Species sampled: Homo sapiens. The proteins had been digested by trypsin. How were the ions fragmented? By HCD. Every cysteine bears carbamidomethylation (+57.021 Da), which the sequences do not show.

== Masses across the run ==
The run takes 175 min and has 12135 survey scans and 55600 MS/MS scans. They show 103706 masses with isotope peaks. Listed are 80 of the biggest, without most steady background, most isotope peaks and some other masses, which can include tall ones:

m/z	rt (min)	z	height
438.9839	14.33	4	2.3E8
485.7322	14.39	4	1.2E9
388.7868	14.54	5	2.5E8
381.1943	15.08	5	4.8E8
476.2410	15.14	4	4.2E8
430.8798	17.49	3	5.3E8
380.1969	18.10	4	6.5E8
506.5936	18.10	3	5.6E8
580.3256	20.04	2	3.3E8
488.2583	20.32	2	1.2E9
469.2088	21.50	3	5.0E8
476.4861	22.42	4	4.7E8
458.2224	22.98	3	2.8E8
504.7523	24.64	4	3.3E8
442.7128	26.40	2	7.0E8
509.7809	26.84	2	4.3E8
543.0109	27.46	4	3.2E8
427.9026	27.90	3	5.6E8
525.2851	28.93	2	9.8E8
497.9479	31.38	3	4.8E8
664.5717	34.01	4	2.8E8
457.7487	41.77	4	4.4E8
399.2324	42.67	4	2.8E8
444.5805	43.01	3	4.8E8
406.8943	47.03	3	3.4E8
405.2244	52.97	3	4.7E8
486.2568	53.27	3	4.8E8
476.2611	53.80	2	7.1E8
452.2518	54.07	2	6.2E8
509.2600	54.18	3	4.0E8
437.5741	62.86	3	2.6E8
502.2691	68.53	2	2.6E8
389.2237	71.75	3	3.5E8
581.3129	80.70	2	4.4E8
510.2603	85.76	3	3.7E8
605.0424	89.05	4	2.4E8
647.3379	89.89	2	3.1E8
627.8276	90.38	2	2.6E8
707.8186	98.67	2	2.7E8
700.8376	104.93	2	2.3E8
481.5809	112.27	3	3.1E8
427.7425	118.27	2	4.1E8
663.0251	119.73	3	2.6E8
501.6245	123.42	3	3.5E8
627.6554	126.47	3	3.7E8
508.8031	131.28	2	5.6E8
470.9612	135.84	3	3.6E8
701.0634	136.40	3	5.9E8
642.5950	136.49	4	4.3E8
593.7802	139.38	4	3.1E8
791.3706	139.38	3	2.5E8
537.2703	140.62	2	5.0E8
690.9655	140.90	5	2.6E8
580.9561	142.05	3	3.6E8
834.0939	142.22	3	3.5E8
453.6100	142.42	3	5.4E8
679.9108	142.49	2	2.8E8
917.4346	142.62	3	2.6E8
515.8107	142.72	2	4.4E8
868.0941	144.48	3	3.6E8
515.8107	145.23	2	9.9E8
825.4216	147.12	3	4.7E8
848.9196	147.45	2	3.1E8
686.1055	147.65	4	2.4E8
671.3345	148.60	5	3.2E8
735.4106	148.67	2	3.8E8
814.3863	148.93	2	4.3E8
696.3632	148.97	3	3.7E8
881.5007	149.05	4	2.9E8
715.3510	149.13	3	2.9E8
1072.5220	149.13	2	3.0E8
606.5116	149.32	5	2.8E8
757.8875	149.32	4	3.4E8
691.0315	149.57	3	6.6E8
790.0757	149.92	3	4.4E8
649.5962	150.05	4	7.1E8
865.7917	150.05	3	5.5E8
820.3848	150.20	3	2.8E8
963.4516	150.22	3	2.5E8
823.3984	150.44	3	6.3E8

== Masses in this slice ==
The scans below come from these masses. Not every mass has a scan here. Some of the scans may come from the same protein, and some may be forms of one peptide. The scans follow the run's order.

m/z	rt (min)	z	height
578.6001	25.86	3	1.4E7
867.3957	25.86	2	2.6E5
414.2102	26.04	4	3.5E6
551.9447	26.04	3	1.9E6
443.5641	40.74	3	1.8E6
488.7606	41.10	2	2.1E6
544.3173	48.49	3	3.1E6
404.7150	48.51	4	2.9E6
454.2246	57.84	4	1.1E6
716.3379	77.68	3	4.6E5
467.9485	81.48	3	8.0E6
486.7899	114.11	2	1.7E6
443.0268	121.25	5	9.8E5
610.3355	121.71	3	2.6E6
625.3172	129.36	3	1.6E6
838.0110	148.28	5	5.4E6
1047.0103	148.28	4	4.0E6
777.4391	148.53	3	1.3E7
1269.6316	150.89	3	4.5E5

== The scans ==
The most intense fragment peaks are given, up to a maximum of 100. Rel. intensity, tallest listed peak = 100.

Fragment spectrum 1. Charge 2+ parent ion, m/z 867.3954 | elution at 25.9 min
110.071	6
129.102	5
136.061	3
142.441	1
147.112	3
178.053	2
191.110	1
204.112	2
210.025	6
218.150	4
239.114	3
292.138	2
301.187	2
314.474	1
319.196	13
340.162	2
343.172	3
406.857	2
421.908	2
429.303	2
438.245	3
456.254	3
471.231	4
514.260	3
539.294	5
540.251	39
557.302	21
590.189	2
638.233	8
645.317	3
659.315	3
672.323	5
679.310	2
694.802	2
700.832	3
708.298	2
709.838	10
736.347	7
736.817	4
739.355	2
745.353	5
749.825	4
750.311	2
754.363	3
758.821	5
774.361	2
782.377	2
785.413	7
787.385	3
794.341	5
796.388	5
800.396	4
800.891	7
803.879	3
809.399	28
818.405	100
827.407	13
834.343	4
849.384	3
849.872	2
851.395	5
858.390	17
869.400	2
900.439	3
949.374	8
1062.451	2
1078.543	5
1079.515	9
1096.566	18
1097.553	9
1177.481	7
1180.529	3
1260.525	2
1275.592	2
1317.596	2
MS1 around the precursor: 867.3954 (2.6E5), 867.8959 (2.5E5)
Candidate: GERQS(+79.97)PVDIDTHTAK
P(correct): 99%
Annotation:
- 147.112: y1
- 218.150: y2
- 319.196: y3
- 456.254: y4
- 557.302: y5
- 672.323: y6
- 785.413: y7
- 900.439: y8
- 1096.566: y10
- 774.361: y13^2
- 343.172: b3
- 471.231: b4
- 638.233: b5
- 834.343: b7
- 949.374: b8
- 1062.451: b9
- 1177.481: b10
- 708.298: b12^2
- 758.821: b13^2
- 794.341: b14^2
- 129.102: y1-18
- 301.187: y3-18
- 438.245: y4-18
- 539.294: y5-18
- 1078.543: y10-18
- 540.251: b5-98
- 851.395: b8-98
- 1079.515: b10-98
- 1260.525: b11-18
- 659.315: b12-98^2
- 709.838: b13-98^2
- 749.825: b13-18^2
- 750.311: b13-17^2
- 745.353: b14-98^2
- 818.405: prec-98^2
- 858.390: prec-18^2
- 239.114: internal TH
- 340.162: internal THT
- 110.071: imm H

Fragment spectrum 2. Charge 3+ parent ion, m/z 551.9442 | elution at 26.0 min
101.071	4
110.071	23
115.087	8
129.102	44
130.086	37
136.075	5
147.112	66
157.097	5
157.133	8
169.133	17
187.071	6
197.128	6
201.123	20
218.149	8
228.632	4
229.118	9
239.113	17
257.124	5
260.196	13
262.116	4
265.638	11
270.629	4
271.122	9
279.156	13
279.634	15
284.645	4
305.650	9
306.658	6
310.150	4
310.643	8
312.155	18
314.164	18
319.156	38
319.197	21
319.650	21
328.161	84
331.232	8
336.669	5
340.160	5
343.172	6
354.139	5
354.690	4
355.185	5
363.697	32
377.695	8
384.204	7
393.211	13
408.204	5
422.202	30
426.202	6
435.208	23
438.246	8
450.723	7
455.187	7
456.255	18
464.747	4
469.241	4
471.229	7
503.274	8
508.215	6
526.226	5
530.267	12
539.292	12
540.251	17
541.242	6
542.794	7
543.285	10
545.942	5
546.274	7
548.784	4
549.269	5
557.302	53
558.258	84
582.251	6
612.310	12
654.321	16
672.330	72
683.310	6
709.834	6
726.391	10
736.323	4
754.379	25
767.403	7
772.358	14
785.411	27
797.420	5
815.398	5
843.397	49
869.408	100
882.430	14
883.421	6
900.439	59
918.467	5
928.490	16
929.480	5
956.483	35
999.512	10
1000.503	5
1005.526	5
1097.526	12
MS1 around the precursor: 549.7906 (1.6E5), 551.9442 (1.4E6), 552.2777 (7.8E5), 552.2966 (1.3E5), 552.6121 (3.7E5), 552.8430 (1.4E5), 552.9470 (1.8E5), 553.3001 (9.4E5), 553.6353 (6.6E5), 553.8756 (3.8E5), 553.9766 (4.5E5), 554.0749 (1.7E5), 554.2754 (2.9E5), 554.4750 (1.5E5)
Against scan 1, the neutral mass is about 79.97 Da lighter. Shared peaks include that scan's y1, y2, y3, y4, y5, y6, y7 and y8. Moved by the same mass: scan 1's b5 to 558.258, b7 to 754.379, b8 to 869.408, b10 to 1097.526.
Candidate: GERQSPVDIDTHTAK
P(correct): 99%
Annotation:
- 147.112: y1
- 218.149: y2
- 319.197: y3
- 456.255: y4
- 228.632: y4^2
- 557.302: y5
- 279.156: y5^2
- 672.330: y6
- 336.669: y6^2
- 785.411: y7
- 393.211: y7^2
- 900.439: y8
- 450.723: y8^2
- 999.512: y9
- 548.784: y10^2
- 187.071: b2
- 343.172: b3
- 471.229: b4
- 558.258: b5
- 279.634: b5^2
- 328.161: b6^2
- 754.379: b7
- 377.695: b7^2
- 869.408: b8
- 435.208: b8^2
- 1097.526: b10
- 129.102: y1-18
- 130.086: y1-17
- 201.123: y2-17
- 438.246: y4-18
- 539.292: y5-18
- 654.321: y6-18
- 767.403: y7-18
- 384.204: y7-18^2
- 882.430: y8-18
- 883.421: y8-17
- 540.251: b5-18
- 270.629: b5-18^2
- 271.122: b5-17^2
- 319.156: b6-18^2
- 319.650: b6-17^2
- 426.202: b8-18^2
- 709.834: b13-18^2
- 530.267: a5
- 726.391: a7
- 545.942: prec-18^3
- 169.133: internal PV-28
- 197.128: internal PV
- 229.118: internal DI
- 239.113: internal TH
- 310.150: internal HTA
- 312.155: internal PVD
- 340.160: internal THT
- 354.139: internal DTH
- 455.187: internal DTHT
- 101.071: imm Q
- 110.071: imm H
- 546.274: prec-18^3 13C

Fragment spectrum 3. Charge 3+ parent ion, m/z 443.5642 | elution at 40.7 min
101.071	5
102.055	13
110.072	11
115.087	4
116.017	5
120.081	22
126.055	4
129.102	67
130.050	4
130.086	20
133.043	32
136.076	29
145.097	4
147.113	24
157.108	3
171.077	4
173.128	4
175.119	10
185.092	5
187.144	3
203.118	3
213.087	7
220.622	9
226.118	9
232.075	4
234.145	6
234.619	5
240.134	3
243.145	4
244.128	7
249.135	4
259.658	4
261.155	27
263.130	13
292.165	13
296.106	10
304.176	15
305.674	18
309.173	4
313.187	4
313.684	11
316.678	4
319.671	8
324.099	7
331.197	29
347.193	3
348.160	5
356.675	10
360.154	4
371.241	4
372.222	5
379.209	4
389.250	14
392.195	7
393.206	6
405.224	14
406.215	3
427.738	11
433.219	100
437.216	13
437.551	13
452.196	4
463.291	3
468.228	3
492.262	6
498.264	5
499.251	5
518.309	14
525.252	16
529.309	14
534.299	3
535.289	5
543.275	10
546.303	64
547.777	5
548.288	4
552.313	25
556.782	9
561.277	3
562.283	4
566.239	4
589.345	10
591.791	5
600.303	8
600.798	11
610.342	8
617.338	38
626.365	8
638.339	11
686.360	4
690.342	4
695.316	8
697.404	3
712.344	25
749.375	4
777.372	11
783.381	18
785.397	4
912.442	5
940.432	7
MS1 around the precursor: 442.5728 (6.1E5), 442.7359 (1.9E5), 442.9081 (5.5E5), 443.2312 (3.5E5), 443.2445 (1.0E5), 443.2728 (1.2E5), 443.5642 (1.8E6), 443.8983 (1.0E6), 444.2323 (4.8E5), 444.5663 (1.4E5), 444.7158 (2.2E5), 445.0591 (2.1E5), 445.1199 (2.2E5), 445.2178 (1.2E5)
Candidate: RFEIACYKNK
P(correct): 99%
Annotation:
- 147.113: y1
- 261.155: y2
- 389.250: y3
- 552.313: y4
- 712.344: y5
- 356.675: y5^2
- 783.381: y6
- 392.195: y6^2
- 304.176: b2
- 433.219: b3
- 546.303: b4
- 617.338: b5
- 309.173: b5^2
- 777.372: b6
- 940.432: b7
- 591.791: b9^2
- 129.102: y1-18
- 130.086: y1-17
- 243.145: y2-18
- 244.128: y2-17
- 371.241: y3-18
- 372.222: y3-17
- 534.299: y4-18
- 535.289: y4-17
- 695.316: y5-17
- 348.160: y5-17^2
- 405.224: a3
- 518.309: a4
- 589.345: a5
- 749.375: a6
- 912.442: a7
- 232.075: internal AC
- 292.165: internal YK
- 296.106: internal CY-28
- 324.099: internal CY
- 452.196: internal CYK
- 566.239: internal CYKN
- 102.055: imm E
- 120.081: imm F
- 133.043: imm C(cam)
- 136.076: imm Y

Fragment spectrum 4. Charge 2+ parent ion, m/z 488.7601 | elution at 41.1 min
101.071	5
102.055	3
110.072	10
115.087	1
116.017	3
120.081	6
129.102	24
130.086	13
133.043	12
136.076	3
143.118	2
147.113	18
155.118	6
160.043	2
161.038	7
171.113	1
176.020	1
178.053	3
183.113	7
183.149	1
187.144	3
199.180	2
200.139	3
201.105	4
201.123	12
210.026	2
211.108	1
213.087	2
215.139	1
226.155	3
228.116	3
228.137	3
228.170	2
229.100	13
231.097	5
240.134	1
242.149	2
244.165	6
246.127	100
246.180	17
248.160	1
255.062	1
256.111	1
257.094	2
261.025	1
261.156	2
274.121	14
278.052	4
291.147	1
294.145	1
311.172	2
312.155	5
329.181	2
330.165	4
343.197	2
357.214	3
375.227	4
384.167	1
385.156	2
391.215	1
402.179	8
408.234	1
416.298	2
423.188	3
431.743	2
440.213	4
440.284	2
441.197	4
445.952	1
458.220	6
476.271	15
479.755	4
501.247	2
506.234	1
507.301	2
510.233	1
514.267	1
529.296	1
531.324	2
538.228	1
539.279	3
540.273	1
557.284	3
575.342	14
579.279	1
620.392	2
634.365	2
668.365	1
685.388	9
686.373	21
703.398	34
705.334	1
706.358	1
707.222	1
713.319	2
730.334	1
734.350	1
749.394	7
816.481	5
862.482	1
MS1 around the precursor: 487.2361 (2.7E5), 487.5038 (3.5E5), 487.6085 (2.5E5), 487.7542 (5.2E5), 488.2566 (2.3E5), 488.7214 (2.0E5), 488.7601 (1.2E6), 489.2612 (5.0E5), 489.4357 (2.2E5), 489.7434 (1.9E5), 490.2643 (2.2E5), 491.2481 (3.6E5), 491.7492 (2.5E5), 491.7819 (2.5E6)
Candidate: CIQVTEVK
P(correct): 99%
Annotation:
- 147.113: y1
- 246.180: y2
- 375.227: y3
- 476.271: y4
- 575.342: y5
- 703.398: y6
- 816.481: y7
- 274.121: b2
- 402.179: b3
- 501.247: b4
- 129.102: y1-18
- 130.086: y1-17
- 228.170: y2-18
- 357.214: y3-18
- 685.388: y6-18
- 686.373: y6-17
- 343.197: y6-18^2
- 256.111: b2-18
- 384.167: b3-18
- 385.156: b3-17
- 133.043: a1
- 246.127: a2
- 479.755: prec-18^2
- 183.113: internal VT-18
- 201.123: internal VT
- 213.087: internal TE-18
- 231.097: internal TE
- 242.149: internal IQ
- 311.172: internal QVT-18
- 312.155: internal VTE-18
- 329.181: internal QVT
- 330.165: internal VTE
- 458.220: internal QVTE
- 101.071: imm Q
- 102.055: imm E

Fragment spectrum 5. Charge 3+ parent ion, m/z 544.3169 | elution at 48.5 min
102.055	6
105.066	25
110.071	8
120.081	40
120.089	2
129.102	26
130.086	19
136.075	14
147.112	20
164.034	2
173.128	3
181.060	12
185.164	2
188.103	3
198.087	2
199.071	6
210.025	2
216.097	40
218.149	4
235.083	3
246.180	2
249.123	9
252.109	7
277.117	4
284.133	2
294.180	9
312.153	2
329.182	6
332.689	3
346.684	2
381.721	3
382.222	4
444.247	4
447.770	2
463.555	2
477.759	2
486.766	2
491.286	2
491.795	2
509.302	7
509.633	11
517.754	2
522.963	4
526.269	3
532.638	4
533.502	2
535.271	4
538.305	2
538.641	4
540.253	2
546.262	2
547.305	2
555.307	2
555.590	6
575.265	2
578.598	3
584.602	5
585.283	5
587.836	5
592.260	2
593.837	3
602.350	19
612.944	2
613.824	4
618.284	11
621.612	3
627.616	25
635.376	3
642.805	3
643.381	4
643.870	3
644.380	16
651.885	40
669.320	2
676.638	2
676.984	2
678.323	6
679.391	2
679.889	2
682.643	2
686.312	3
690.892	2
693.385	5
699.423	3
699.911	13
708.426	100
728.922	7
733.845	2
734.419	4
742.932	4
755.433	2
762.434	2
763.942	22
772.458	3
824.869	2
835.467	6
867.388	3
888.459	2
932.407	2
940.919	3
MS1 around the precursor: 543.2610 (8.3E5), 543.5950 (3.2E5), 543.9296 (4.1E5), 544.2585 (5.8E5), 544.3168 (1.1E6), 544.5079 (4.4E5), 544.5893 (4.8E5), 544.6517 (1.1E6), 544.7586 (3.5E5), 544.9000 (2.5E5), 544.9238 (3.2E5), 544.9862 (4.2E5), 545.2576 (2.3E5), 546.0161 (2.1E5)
Candidate: SQLVYQSRRGPLVK
P(correct): 90%
Annotation:
- 147.112: y1
- 246.180: y2
- 602.350: y10^2
- 651.885: y11^2
- 708.426: y12^2
- 772.458: y13^2
- 216.097: b2
- 329.182: b3
- 693.385: b12^2
- 129.102: y1-18
- 130.086: y1-17
- 593.837: y10-17^2
- 699.423: y12-18^2
- 699.911: y12-17^2
- 763.942: y13-17^2
- 198.087: b2-18
- 199.071: b2-17
- 312.153: b3-17
- 188.103: a2
- 538.641: prec-17^3
- 136.075: imm Y

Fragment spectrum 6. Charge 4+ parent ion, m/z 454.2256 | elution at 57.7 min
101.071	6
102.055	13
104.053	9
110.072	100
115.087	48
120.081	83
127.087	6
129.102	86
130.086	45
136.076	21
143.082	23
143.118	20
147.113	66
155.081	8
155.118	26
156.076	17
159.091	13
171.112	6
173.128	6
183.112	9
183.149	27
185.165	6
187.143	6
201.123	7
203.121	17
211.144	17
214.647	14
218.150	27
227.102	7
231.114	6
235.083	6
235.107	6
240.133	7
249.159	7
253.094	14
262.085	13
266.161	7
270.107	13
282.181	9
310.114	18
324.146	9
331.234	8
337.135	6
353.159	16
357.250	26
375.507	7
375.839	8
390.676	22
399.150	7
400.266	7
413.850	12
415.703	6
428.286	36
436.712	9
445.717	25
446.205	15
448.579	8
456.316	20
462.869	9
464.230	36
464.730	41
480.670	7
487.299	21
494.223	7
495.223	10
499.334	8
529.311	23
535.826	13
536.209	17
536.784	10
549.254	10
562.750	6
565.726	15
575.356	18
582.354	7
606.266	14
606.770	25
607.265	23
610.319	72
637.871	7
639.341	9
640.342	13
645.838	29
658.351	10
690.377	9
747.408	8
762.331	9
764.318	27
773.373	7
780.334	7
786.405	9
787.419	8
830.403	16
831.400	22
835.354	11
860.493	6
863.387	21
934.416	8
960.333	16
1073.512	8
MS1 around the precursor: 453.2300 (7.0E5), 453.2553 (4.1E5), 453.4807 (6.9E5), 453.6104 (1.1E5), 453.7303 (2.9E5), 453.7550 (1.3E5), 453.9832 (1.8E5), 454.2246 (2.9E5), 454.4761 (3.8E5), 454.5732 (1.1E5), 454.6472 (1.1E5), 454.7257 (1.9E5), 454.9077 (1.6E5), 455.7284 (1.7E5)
Candidate: HN(+0.98)GPEHWHKDFPIAK
P(correct): 98%
Annotation:
- 147.113: y1
- 218.150: y2
- 331.234: y3
- 428.286: y4
- 214.647: y4^2
- 575.356: y5
- 690.377: y6
- 253.094: b2
- 310.114: b3
- 536.209: b5
- 337.135: b6^2
- 562.750: b9^2
- 375.507: b9^3
- 413.850: b10^3
- 462.869: b11^3
- 495.223: b12^3
- 129.102: y1-18
- 130.086: y1-17
- 201.123: y2-17
- 830.403: y14-17^2
- 235.083: b2-18
- 270.107: internal N(+0.98)GP
- 282.181: internal PIA
- 399.150: internal N(+0.98)GPE
- 102.055: imm E
- 110.072: imm H
- 120.081: imm F
- 159.091: imm W
- 375.839: b9^3 13C

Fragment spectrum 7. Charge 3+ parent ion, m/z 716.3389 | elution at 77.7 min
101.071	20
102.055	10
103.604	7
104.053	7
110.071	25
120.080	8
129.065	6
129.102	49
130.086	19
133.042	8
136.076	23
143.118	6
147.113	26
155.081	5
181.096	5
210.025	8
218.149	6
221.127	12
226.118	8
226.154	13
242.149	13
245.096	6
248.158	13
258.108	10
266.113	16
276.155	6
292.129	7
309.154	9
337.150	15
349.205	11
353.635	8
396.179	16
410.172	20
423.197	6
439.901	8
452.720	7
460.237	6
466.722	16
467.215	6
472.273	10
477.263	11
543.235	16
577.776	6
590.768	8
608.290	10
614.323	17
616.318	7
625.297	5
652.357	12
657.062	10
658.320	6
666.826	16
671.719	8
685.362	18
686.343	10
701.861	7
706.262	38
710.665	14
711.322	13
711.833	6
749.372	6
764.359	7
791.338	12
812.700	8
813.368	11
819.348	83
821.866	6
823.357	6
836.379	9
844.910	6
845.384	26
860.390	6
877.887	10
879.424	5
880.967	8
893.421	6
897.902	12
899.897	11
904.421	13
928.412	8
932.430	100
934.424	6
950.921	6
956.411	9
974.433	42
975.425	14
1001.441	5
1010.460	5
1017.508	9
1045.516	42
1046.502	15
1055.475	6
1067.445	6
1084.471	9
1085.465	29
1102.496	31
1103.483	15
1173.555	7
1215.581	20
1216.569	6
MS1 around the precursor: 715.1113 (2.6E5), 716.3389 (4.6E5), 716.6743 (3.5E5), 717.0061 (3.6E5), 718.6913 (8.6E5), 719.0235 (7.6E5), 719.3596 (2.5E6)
Candidate: MRECELLLQECAHQTTK
P(correct): 99%
Annotation:
- 147.113: y1
- 248.158: y2
- 349.205: y3
- 477.263: y4
- 614.323: y5
- 685.362: y6
- 845.384: y7
- 423.197: y7^2
- 974.433: y8
- 1102.496: y9
- 1215.581: y10
- 608.290: y10^2
- 706.262: b5
- 353.635: b5^2
- 819.348: b6
- 410.172: b6^2
- 932.430: b7
- 466.722: b7^2
- 1045.516: b8
- 1173.555: b9
- 899.897: b14^2
- 129.102: y1-18
- 130.086: y1-17
- 460.237: y4-17
- 956.411: y8-18
- 1084.471: y9-18
- 1085.465: y9-17
- 543.235: y9-17^2
- 710.665: prec-17^3
- 242.149: internal LQ
- 258.108: internal QE
- 101.071: imm Q
- 102.055: imm E
- 104.053: imm M
- 110.071: imm H
- 133.042: imm C(cam)

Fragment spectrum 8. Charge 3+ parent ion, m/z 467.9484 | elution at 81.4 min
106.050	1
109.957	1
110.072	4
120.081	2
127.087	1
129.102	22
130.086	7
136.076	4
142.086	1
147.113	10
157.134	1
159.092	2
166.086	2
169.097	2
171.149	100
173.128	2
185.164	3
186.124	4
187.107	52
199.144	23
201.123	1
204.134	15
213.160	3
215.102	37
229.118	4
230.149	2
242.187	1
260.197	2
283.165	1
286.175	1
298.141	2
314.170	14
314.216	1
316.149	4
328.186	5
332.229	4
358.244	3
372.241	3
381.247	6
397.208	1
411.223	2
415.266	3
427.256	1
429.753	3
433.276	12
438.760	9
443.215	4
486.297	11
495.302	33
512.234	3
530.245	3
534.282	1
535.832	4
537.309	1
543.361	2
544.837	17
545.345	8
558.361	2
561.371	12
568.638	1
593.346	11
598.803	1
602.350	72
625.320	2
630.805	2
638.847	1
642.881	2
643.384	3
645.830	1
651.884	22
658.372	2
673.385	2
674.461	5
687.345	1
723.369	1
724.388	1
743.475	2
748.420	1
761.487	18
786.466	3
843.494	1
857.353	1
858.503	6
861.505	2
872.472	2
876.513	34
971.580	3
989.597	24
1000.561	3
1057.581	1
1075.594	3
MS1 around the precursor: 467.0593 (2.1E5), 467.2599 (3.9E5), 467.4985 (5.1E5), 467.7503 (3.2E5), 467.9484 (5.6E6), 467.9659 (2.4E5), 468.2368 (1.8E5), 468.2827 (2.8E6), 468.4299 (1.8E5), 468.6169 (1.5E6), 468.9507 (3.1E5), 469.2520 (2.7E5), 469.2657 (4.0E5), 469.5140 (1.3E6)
Candidate: VVDVLDSIKTKGK
P(correct): 99%
Annotation:
- 147.113: y1
- 204.134: y2
- 332.229: y3
- 433.276: y4
- 561.371: y5
- 674.461: y6
- 761.487: y7
- 381.247: y7^2
- 876.513: y8
- 438.760: y8^2
- 989.597: y9
- 495.302: y9^2
- 544.837: y10^2
- 602.350: y11^2
- 651.884: y12^2
- 199.144: b2
- 314.170: b3
- 129.102: y1-18
- 130.086: y1-17
- 186.124: y2-18
- 187.107: y2-17
- 314.216: y3-18
- 415.266: y4-18
- 543.361: y5-18
- 743.475: y7-18
- 372.241: y7-18^2
- 858.503: y8-18
- 429.753: y8-18^2
- 971.580: y9-18
- 486.297: y9-18^2
- 535.832: y10-18^2
- 593.346: y11-18^2
- 642.881: y12-18^2
- 171.149: a2
- 286.175: a3
- 173.128: internal SI-28
- 185.164: internal VL-28
- 201.123: internal SI
- 213.160: internal VL
- 215.102: internal VD
- 229.118: internal LD
- 230.149: internal KT
- 242.187: internal IK
- 298.141: internal LDS-18
- 316.149: internal LDS
- 328.186: internal DVL
- 358.244: internal KTK
- 427.256: internal VDVL
- 443.215: internal DVLD
- 643.384: y12-18^2 13C

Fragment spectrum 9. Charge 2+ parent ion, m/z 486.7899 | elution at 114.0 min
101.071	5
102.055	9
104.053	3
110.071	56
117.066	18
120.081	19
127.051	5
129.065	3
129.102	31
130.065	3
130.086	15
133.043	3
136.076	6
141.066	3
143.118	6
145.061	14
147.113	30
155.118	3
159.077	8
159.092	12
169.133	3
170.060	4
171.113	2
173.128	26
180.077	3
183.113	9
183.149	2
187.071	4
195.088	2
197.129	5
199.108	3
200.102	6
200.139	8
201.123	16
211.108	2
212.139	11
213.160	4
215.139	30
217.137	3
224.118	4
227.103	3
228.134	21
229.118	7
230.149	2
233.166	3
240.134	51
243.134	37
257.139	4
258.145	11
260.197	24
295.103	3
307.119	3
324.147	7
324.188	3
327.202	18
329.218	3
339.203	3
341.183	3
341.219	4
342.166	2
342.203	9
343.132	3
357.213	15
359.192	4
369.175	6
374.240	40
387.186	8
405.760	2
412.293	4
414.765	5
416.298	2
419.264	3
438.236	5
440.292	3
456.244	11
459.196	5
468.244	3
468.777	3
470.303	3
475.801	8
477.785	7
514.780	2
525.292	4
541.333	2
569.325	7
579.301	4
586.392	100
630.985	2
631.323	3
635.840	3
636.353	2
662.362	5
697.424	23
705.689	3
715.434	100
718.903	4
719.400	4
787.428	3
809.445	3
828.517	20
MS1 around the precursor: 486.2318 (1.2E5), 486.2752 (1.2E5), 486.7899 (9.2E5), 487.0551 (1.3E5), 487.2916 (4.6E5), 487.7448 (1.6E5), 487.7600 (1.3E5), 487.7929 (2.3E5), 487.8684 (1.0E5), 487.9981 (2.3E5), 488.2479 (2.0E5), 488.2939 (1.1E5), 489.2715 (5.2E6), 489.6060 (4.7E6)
Candidate: GSLEVLNLK
P(correct): 99%
Annotation:
- 147.113: y1
- 260.197: y2
- 374.240: y3
- 586.392: y5
- 715.434: y6
- 828.517: y7
- 414.765: y7^2
- 145.061: b2
- 258.145: b3
- 387.186: b4
- 129.102: y1-18
- 130.086: y1-17
- 357.213: y3-17
- 697.424: y6-18
- 405.760: y7-18^2
- 127.051: b2-18
- 240.134: b3-18
- 369.175: b4-18
- 468.244: b5-18
- 809.445: b8-17
- 117.066: a2
- 230.149: a3
- 359.192: a4
- 477.785: prec-18^2
- 173.128: internal SL-28
- 183.113: internal SL-18
- 200.139: internal LN-28
- 201.123: internal SL
- 211.108: internal EV-18
- 213.160: internal VL
- 215.139: internal LE-28
- 228.134: internal LN
- 229.118: internal EV
- 243.134: internal LE
- 327.202: internal VLN
- 341.219: internal LNL
- 342.203: internal LEV
- 456.244: internal EVLN
- 102.055: imm E

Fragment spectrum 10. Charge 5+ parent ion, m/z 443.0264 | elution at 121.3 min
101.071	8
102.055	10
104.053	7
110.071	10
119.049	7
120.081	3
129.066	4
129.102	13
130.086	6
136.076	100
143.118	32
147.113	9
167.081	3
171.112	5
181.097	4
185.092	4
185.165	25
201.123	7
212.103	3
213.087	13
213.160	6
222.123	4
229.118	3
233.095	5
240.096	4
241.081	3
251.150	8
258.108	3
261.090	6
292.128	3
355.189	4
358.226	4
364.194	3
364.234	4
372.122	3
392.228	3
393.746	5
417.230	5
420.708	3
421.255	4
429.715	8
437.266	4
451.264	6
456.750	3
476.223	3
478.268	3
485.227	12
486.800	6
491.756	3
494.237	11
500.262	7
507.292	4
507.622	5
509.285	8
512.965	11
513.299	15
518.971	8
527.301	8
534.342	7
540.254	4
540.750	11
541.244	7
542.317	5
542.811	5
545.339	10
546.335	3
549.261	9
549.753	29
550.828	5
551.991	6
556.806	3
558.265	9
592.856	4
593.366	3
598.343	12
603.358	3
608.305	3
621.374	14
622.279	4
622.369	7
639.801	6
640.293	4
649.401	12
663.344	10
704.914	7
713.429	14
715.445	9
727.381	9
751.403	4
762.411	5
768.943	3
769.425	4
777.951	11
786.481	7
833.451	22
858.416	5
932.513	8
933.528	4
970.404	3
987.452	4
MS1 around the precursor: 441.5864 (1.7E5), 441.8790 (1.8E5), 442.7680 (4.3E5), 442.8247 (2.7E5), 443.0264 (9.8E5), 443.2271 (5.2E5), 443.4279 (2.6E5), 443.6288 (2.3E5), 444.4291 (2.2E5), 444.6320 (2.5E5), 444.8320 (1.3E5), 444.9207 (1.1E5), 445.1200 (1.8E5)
Candidate: GILHLSPDVYQEMEASRHK isolated at M+1
P(correct): 99%
Annotation:
- 147.113: y1
- 527.301: y4
- 598.343: y5
- 727.381: y6
- 364.194: y6^2
- 858.416: y7
- 429.715: y7^2
- 987.452: y8
- 494.237: y8^2
- 558.265: y9^2
- 639.801: y10^2
- 171.112: b2
- 421.255: b4
- 534.342: b5
- 621.374: b6
- 833.451: b8
- 417.230: b8^2
- 932.513: b9
- 129.102: y1-18
- 130.086: y1-17
- 509.285: y4-18
- 355.189: y6-18^2
- 420.708: y7-18^2
- 485.227: y8-18^2
- 549.261: y9-18^2
- 549.753: y9-17^2
- 603.358: b6-18
- 143.118: a2
- 167.081: internal SP-18
- 185.092: internal SP
- 201.123: internal LS
- 213.087: internal PD
- 233.095: internal EM-28
- 240.096: internal QE-18
- 251.150: internal LH
- 258.108: internal QE
- 261.090: internal EM
- 292.128: internal YQ
- 364.234: internal ILH
- 451.264: internal LHLS
- 101.071: imm Q
- 102.055: imm E
- 104.053: imm M
- 110.071: imm H
- 136.076: imm Y

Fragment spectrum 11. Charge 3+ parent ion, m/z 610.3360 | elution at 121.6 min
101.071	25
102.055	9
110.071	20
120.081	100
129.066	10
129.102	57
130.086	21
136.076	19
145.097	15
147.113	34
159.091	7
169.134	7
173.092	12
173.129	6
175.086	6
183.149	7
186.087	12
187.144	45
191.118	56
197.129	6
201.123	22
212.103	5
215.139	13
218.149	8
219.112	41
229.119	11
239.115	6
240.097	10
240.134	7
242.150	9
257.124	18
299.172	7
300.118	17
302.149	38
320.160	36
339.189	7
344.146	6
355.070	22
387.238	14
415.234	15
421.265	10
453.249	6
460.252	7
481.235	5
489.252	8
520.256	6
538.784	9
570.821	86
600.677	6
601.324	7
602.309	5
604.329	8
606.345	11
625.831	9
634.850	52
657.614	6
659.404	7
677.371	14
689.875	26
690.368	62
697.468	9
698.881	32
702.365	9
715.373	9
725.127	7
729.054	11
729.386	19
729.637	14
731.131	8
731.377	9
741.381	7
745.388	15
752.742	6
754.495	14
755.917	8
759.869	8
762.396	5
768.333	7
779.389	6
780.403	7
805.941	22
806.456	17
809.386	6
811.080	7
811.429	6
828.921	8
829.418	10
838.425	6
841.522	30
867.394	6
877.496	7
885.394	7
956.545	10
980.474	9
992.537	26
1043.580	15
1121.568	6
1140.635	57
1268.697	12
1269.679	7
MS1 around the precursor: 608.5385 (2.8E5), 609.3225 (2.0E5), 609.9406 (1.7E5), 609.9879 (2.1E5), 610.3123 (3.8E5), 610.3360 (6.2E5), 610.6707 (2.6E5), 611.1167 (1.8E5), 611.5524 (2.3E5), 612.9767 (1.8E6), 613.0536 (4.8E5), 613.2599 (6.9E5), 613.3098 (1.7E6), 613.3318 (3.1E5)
Candidate: AFTIQGAPSDSGPLRIAK
P(correct): 99%
Annotation:
- 147.113: y1
- 218.149: y2
- 697.468: y6
- 754.495: y7
- 841.522: y8
- 421.265: y8^2
- 956.545: y9
- 1043.580: y10
- 1140.635: y11
- 570.821: y11^2
- 606.345: y12^2
- 1268.697: y13
- 634.850: y13^2
- 698.881: y14^2
- 805.941: y16^2
- 219.112: b2
- 320.160: b3
- 129.102: y1-18
- 130.086: y1-17
- 201.123: y2-17
- 689.875: y14-18^2
- 690.368: y14-17^2
- 302.149: b3-18
- 415.234: b4-18
- 191.118: a2
- 604.329: prec-18^3
- 129.066: internal GA
- 186.087: internal QG
- 187.144: internal TI-28
- 197.129: internal TI-18
- 215.139: internal TI
- 242.150: internal IQ
- 257.124: internal QGA
- 299.172: internal IQG
- 300.118: internal PSD
- 101.071: imm Q
- 120.081: imm F

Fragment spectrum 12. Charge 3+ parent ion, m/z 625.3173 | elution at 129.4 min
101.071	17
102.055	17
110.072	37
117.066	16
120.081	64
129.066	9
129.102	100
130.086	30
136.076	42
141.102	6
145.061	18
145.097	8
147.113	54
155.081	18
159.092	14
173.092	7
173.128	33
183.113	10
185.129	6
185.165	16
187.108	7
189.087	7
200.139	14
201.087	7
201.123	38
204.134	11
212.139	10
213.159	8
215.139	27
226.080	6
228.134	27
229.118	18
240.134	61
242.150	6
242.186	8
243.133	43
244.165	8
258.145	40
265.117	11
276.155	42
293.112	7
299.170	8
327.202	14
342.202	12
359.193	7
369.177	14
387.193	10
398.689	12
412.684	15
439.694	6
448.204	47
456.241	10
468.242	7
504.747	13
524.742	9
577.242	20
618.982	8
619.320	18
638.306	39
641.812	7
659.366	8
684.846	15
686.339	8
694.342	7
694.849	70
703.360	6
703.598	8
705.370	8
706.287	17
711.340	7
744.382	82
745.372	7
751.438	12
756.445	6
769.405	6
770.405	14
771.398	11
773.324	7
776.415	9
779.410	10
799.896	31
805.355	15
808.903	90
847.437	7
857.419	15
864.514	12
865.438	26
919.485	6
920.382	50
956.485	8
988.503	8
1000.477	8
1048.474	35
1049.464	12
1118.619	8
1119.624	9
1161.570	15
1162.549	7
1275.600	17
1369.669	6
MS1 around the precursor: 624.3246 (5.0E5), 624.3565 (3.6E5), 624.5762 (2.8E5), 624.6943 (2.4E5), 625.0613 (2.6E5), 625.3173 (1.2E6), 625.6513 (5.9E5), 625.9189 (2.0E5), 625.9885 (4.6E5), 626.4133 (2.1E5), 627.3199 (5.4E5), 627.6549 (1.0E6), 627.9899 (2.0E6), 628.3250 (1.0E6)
Relative to scan 9, the neutral mass is about 901.36 Da heavier. The peaks in common include scan 9's b2, b3 and y1. Moved by the same mass, divided by the ion's charge: that scan's y2 to 1161.570 (y10 here), y3 to 1275.600 (y11 here), y7^2 to 865.438 (y15^2 here).
Candidate: GSLEVLNLKDVEEGDEK
P(correct): 99%
Annotation:
- 147.113: y1
- 276.155: y2
- 448.204: y4
- 577.242: y5
- 706.287: y6
- 805.355: y7
- 920.382: y8
- 1048.474: y9
- 524.742: y9^2
- 1161.570: y10
- 1275.600: y11
- 638.306: y11^2
- 694.849: y12^2
- 744.382: y13^2
- 808.903: y14^2
- 865.438: y15^2
- 145.061: b2
- 258.145: b3
- 799.896: b15^2
- 129.102: y1-18
- 130.086: y1-17
- 686.339: y12-17^2
- 240.134: b3-18
- 369.177: b4-18
- 468.242: b5-18
- 117.066: a2
- 173.128: internal SL-28
- 183.113: internal SL-18
- 185.165: internal VL-28
- 200.139: internal LN-28
- 201.123: internal SL
- 213.159: internal VL
- 215.139: internal LE-28
- 228.134: internal LN
- 229.118: internal EV
- 242.186: internal LK
- 243.133: internal LE
- 327.202: internal VLN
- 342.202: internal LEV
- 456.241: internal EVLN
- 102.055: imm E

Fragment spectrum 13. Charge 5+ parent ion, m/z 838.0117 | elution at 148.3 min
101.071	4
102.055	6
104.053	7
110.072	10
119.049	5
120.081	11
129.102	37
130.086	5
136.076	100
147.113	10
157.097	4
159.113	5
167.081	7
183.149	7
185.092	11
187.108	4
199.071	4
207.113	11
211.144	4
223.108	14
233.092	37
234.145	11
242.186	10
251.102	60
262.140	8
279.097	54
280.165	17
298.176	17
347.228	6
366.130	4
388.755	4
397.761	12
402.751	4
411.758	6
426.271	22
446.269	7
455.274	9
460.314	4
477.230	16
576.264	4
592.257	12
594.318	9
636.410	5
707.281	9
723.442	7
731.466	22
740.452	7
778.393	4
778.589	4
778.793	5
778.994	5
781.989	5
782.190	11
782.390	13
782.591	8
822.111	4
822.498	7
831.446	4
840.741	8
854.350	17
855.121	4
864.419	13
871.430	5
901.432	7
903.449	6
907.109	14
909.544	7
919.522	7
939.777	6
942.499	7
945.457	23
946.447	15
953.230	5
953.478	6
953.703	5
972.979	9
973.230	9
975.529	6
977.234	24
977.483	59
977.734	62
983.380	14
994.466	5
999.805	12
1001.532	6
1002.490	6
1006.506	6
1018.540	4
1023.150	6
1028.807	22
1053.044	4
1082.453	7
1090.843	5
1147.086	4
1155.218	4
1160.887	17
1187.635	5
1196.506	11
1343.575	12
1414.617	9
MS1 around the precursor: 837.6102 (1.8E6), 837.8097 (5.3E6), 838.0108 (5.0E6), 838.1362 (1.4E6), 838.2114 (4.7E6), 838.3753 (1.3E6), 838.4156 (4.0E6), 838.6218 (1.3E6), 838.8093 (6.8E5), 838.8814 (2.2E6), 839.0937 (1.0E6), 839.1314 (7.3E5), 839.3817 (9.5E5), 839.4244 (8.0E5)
Candidate: YDPSLKPLSVSYDQATSLRILNNGHAFNVEFDDSQDK isolated at M+2
P(correct): 85%
Alternative assignments: YDPSLKPLSVSYDQATSLRILNN(+0.98)GHAFNVEFDDSQDK isolated at M+1 (confidence 10%)
Annotation (best match):
- 147.113: y1
- 262.140: y2
- 477.230: y4
- 592.257: y5
- 707.281: y6
- 854.350: y7
- 983.380: y8
- 1082.453: y9
- 1196.506: y10
- 1343.575: y11
- 1414.617: y12
- 840.741: y22^3
- 864.419: y23^3
- 907.109: y24^3
- 945.457: y25^3
- 999.805: y26^3
- 1028.807: y27^3
- 1090.843: y29^3
- 1160.887: y31^3
- 781.989: y35^5
- 279.097: b2
- 576.264: b5
- 1001.532: b9
- 1187.635: b11
- 594.318: b11^2
- 129.102: y1-18
- 130.086: y1-17
- 1053.044: b19-17^2
- 251.102: a2
- 157.097: internal PS-28
- 159.113: internal SV-28
- 167.081: internal PS-18
- 183.149: internal PL-28
- 185.092: internal PS
- 187.108: internal SV
- 211.144: internal PL
- 242.186: internal LK
- 280.165: internal PSL-18
- 298.176: internal PSL
- 366.130: internal SYD
- 426.271: internal PSLK
- 636.410: internal PSLKPL
- 101.071: imm Q
- 102.055: imm E
- 110.072: imm H
- 120.081: imm F
- 136.076: imm Y
- 782.190: y35^5 13C
- 782.390: y35^5 13C2
- 782.591: y35^5 13C3

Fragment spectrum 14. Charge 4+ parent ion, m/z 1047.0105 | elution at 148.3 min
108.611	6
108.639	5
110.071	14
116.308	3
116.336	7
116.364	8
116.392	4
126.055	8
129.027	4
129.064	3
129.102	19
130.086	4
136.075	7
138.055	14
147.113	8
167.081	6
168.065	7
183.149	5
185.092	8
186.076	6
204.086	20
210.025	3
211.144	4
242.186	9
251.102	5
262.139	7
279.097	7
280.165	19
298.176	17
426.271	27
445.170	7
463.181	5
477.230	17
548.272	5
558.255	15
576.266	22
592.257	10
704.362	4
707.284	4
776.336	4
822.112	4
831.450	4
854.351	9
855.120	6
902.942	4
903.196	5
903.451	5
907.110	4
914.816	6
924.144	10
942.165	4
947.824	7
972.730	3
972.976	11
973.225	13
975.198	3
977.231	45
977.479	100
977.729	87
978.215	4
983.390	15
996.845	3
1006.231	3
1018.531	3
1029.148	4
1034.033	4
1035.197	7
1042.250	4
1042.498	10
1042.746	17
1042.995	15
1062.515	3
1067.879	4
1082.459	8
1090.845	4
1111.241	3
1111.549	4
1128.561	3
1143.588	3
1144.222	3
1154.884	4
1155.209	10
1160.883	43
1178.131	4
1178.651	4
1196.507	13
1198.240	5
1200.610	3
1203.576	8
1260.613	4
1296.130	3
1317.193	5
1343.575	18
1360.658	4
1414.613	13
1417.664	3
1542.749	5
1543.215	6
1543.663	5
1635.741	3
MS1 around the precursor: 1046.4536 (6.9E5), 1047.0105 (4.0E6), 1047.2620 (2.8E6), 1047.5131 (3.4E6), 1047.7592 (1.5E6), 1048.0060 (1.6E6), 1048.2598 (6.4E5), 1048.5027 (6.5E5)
Candidate: YDPSLKPLSVSYDQATSLRILNNGHAFNVEFDDSQDK isolated at M+1
P(correct): 95%
Annotation:
- 147.113: y1
- 262.139: y2
- 477.230: y4
- 592.257: y5
- 707.284: y6
- 854.351: y7
- 983.390: y8
- 1082.459: y9
- 1196.507: y10
- 1343.575: y11
- 1414.613: y12
- 776.336: y13^2
- 1260.613: y22^2
- 1296.130: y23^2
- 907.110: y24^3
- 1417.664: y25^2
- 1090.845: y29^3
- 1160.883: y31^3
- 1203.576: y32^3
- 977.231: y35^4
- 279.097: b2
- 463.181: b4
- 576.266: b5
- 704.362: b6
- 1317.193: b24^2
- 924.144: b25^3
- 947.824: b26^3
- 996.845: b27^3
- 1067.879: b29^3
- 129.102: y1-18
- 130.086: y1-17
- 445.170: b4-18
- 558.255: b5-18
- 251.102: a2
- 548.272: a5
- 1042.250: prec-18^4
- 1042.498: prec-17^4
- 280.165: internal PSL-18
- 298.176: internal PSL
- 426.271: internal PSLK
- 110.071: imm H
- 136.075: imm Y
- 977.479: y35^4 13C
- 977.729: y35^4 13C2
- 1042.746: prec-17^4 13C
- 1042.995: prec-17^4 13C2

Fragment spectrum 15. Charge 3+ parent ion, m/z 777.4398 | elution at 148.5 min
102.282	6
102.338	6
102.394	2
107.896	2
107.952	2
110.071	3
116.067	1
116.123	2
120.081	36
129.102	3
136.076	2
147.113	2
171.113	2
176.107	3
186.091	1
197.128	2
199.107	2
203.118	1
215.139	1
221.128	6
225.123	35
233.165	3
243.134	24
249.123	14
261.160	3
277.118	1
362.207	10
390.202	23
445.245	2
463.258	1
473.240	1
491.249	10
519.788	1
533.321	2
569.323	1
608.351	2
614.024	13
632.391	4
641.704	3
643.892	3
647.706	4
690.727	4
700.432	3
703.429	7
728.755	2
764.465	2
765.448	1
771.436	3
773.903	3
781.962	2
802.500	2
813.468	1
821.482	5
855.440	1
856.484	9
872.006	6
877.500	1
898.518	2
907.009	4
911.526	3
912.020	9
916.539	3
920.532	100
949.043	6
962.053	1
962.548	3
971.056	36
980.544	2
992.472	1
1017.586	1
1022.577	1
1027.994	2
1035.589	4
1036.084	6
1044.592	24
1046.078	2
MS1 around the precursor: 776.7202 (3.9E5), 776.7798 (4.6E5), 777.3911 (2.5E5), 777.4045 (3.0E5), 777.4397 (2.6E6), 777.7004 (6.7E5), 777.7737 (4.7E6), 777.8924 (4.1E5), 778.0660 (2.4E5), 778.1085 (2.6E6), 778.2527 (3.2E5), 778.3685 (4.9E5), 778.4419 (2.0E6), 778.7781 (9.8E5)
Candidate: (+42.01)-SIFTPTNQIRLTNVAVVRMK
P(correct): 99%
Annotation:
- 147.113: y1
- 533.321: y4
- 632.391: y5
- 703.429: y6
- 802.500: y7
- 916.539: y8
- 1017.586: y9
- 643.892: y11^2
- 700.432: y12^2
- 764.465: y13^2
- 821.482: y14^2
- 872.006: y15^2
- 920.532: y16^2
- 971.056: y17^2
- 647.706: y17^3
- 1044.592: y18^2
- 243.134: b2
- 390.202: b3
- 491.249: b4
- 129.102: y1-18
- 911.526: y16-18^2
- 912.020: y16-17^2
- 962.053: y17-18^2
- 962.548: y17-17^2
- 1035.589: y18-18^2
- 1036.084: y18-17^2
- 225.123: b2-18
- 473.240: b4-18
- 215.139: a2
- 362.207: a3
- 463.258: a4
- 771.436: prec-18^3
- 171.113: internal VA
- 199.107: internal TP
- 221.128: internal FT-28
- 233.165: internal IF-28
- 249.123: internal FT
- 261.160: internal IF
- 120.081: imm F

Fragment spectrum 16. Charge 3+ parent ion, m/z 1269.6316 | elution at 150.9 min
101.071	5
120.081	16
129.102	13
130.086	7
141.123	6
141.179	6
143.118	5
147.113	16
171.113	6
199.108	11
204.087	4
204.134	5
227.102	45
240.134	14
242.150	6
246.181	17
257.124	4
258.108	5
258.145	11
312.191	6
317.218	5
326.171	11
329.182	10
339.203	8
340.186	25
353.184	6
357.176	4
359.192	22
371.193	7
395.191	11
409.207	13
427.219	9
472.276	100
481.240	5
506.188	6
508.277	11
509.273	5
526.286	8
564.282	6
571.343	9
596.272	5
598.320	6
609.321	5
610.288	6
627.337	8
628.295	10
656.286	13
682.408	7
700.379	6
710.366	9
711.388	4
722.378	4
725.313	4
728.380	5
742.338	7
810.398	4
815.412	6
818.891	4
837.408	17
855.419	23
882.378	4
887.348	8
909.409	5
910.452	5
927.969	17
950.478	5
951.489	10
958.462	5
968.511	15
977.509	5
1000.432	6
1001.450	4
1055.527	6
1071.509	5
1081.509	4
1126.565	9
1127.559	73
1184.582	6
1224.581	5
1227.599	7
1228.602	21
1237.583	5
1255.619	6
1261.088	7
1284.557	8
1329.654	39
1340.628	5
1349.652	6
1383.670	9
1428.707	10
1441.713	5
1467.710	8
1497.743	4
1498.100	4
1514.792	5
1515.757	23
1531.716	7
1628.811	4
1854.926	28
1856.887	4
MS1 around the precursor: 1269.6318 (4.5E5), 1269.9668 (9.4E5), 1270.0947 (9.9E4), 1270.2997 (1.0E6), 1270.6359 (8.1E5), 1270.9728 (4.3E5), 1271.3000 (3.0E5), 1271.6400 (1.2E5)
Candidate: ELQQENIISFFEDNFVPEISVTTPSQNEVPEVK
P(correct): 90%
Annotation:
- 147.113: y1
- 246.181: y2
- 472.276: y4
- 571.343: y5
- 700.379: y6
- 1126.565: y10
- 1227.599: y11
- 1514.792: y14
- 371.193: b3
- 628.295: b5
- 742.338: b6
- 855.419: b7
- 968.511: b8
- 1055.527: b9
- 1349.652: b11
- 129.102: y1-18
- 130.086: y1-17
- 1497.743: y14-17
- 1467.710: y26-18^2
- 353.184: b3-18
- 481.240: b4-18
- 610.288: b5-18
- 725.313: b6-17
- 837.408: b7-18
- 950.478: b8-18
- 951.489: b8-17
- 1184.582: b10-18
- 326.171: internal VPE
- 340.186: internal PEI
- 357.176: internal ENI
- 427.219: internal PEIS
- 506.188: internal FEDN
- 526.286: internal PEISV
- 627.337: internal PEISVT
- 101.071: imm Q
- 120.081: imm F

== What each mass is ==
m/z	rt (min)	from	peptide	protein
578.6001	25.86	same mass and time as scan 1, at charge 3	GERQS(+79.97)PVDIDTHTAK	CA2
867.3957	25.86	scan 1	GERQS(+79.97)PVDIDTHTAK	CA2
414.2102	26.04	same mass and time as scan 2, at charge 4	GERQSPVDIDTHTAK	CA2
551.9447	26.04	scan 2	GERQSPVDIDTHTAK	CA2
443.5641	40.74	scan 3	RFEIACYKNK	SBDS
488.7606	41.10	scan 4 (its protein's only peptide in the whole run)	CIQVTEVK	BAIAP3 (rests on one peptide)
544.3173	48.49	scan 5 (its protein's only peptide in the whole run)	SQLVYQSRRGPLVK	LGALS3BP (rests on one peptide)
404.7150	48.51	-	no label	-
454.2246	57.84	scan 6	HN(+0.98)GPEHWHKDFPIAK	CA2
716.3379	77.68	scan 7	MRECELLLQECAHQTTK	SEC14L2
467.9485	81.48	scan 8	VVDVLDSIKTKGK	CA2
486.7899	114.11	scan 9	GSLEVLNLK	SBDS
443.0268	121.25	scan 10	GILHLSPDVYQEMEASRHK isolated at M+1	STAU2
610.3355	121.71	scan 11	AFTIQGAPSDSGPLRIAK	AMPH
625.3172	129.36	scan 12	GSLEVLNLKDVEEGDEK	SBDS
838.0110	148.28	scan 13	YDPSLKPLSVSYDQATSLRILNNGHAFNVEFDDSQDK isolated at M+2	CA2
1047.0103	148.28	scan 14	YDPSLKPLSVSYDQATSLRILNNGHAFNVEFDDSQDK isolated at M+1	CA2
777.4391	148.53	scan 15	(+42.01)-SIFTPTNQIRLTNVAVVRMK	SBDS
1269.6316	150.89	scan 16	ELQQENIISFFEDNFVPEISVTTPSQNEVPEVK	AMPH

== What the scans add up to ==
- Scans 1, 2, 6, 8, 13 and 14: 4 peptides of Carbonic anhydrase 2 (CA2, P00918). These scans cover residues 10-76 and 159-171 of its 260 residues.
- Scans 3, 9, 12 and 15: 4 peptides of Ribosome maturation protein SBDS (SBDS, Q9Y3A5). These scans cover residues 2-21, 26-35 and 232-248 of its 250 residues.
- Scans 11 and 16: 2 peptides of Amphiphysin (AMPH, P49418). These scans cover residues 242-259 and 314-346 of its 695 residues.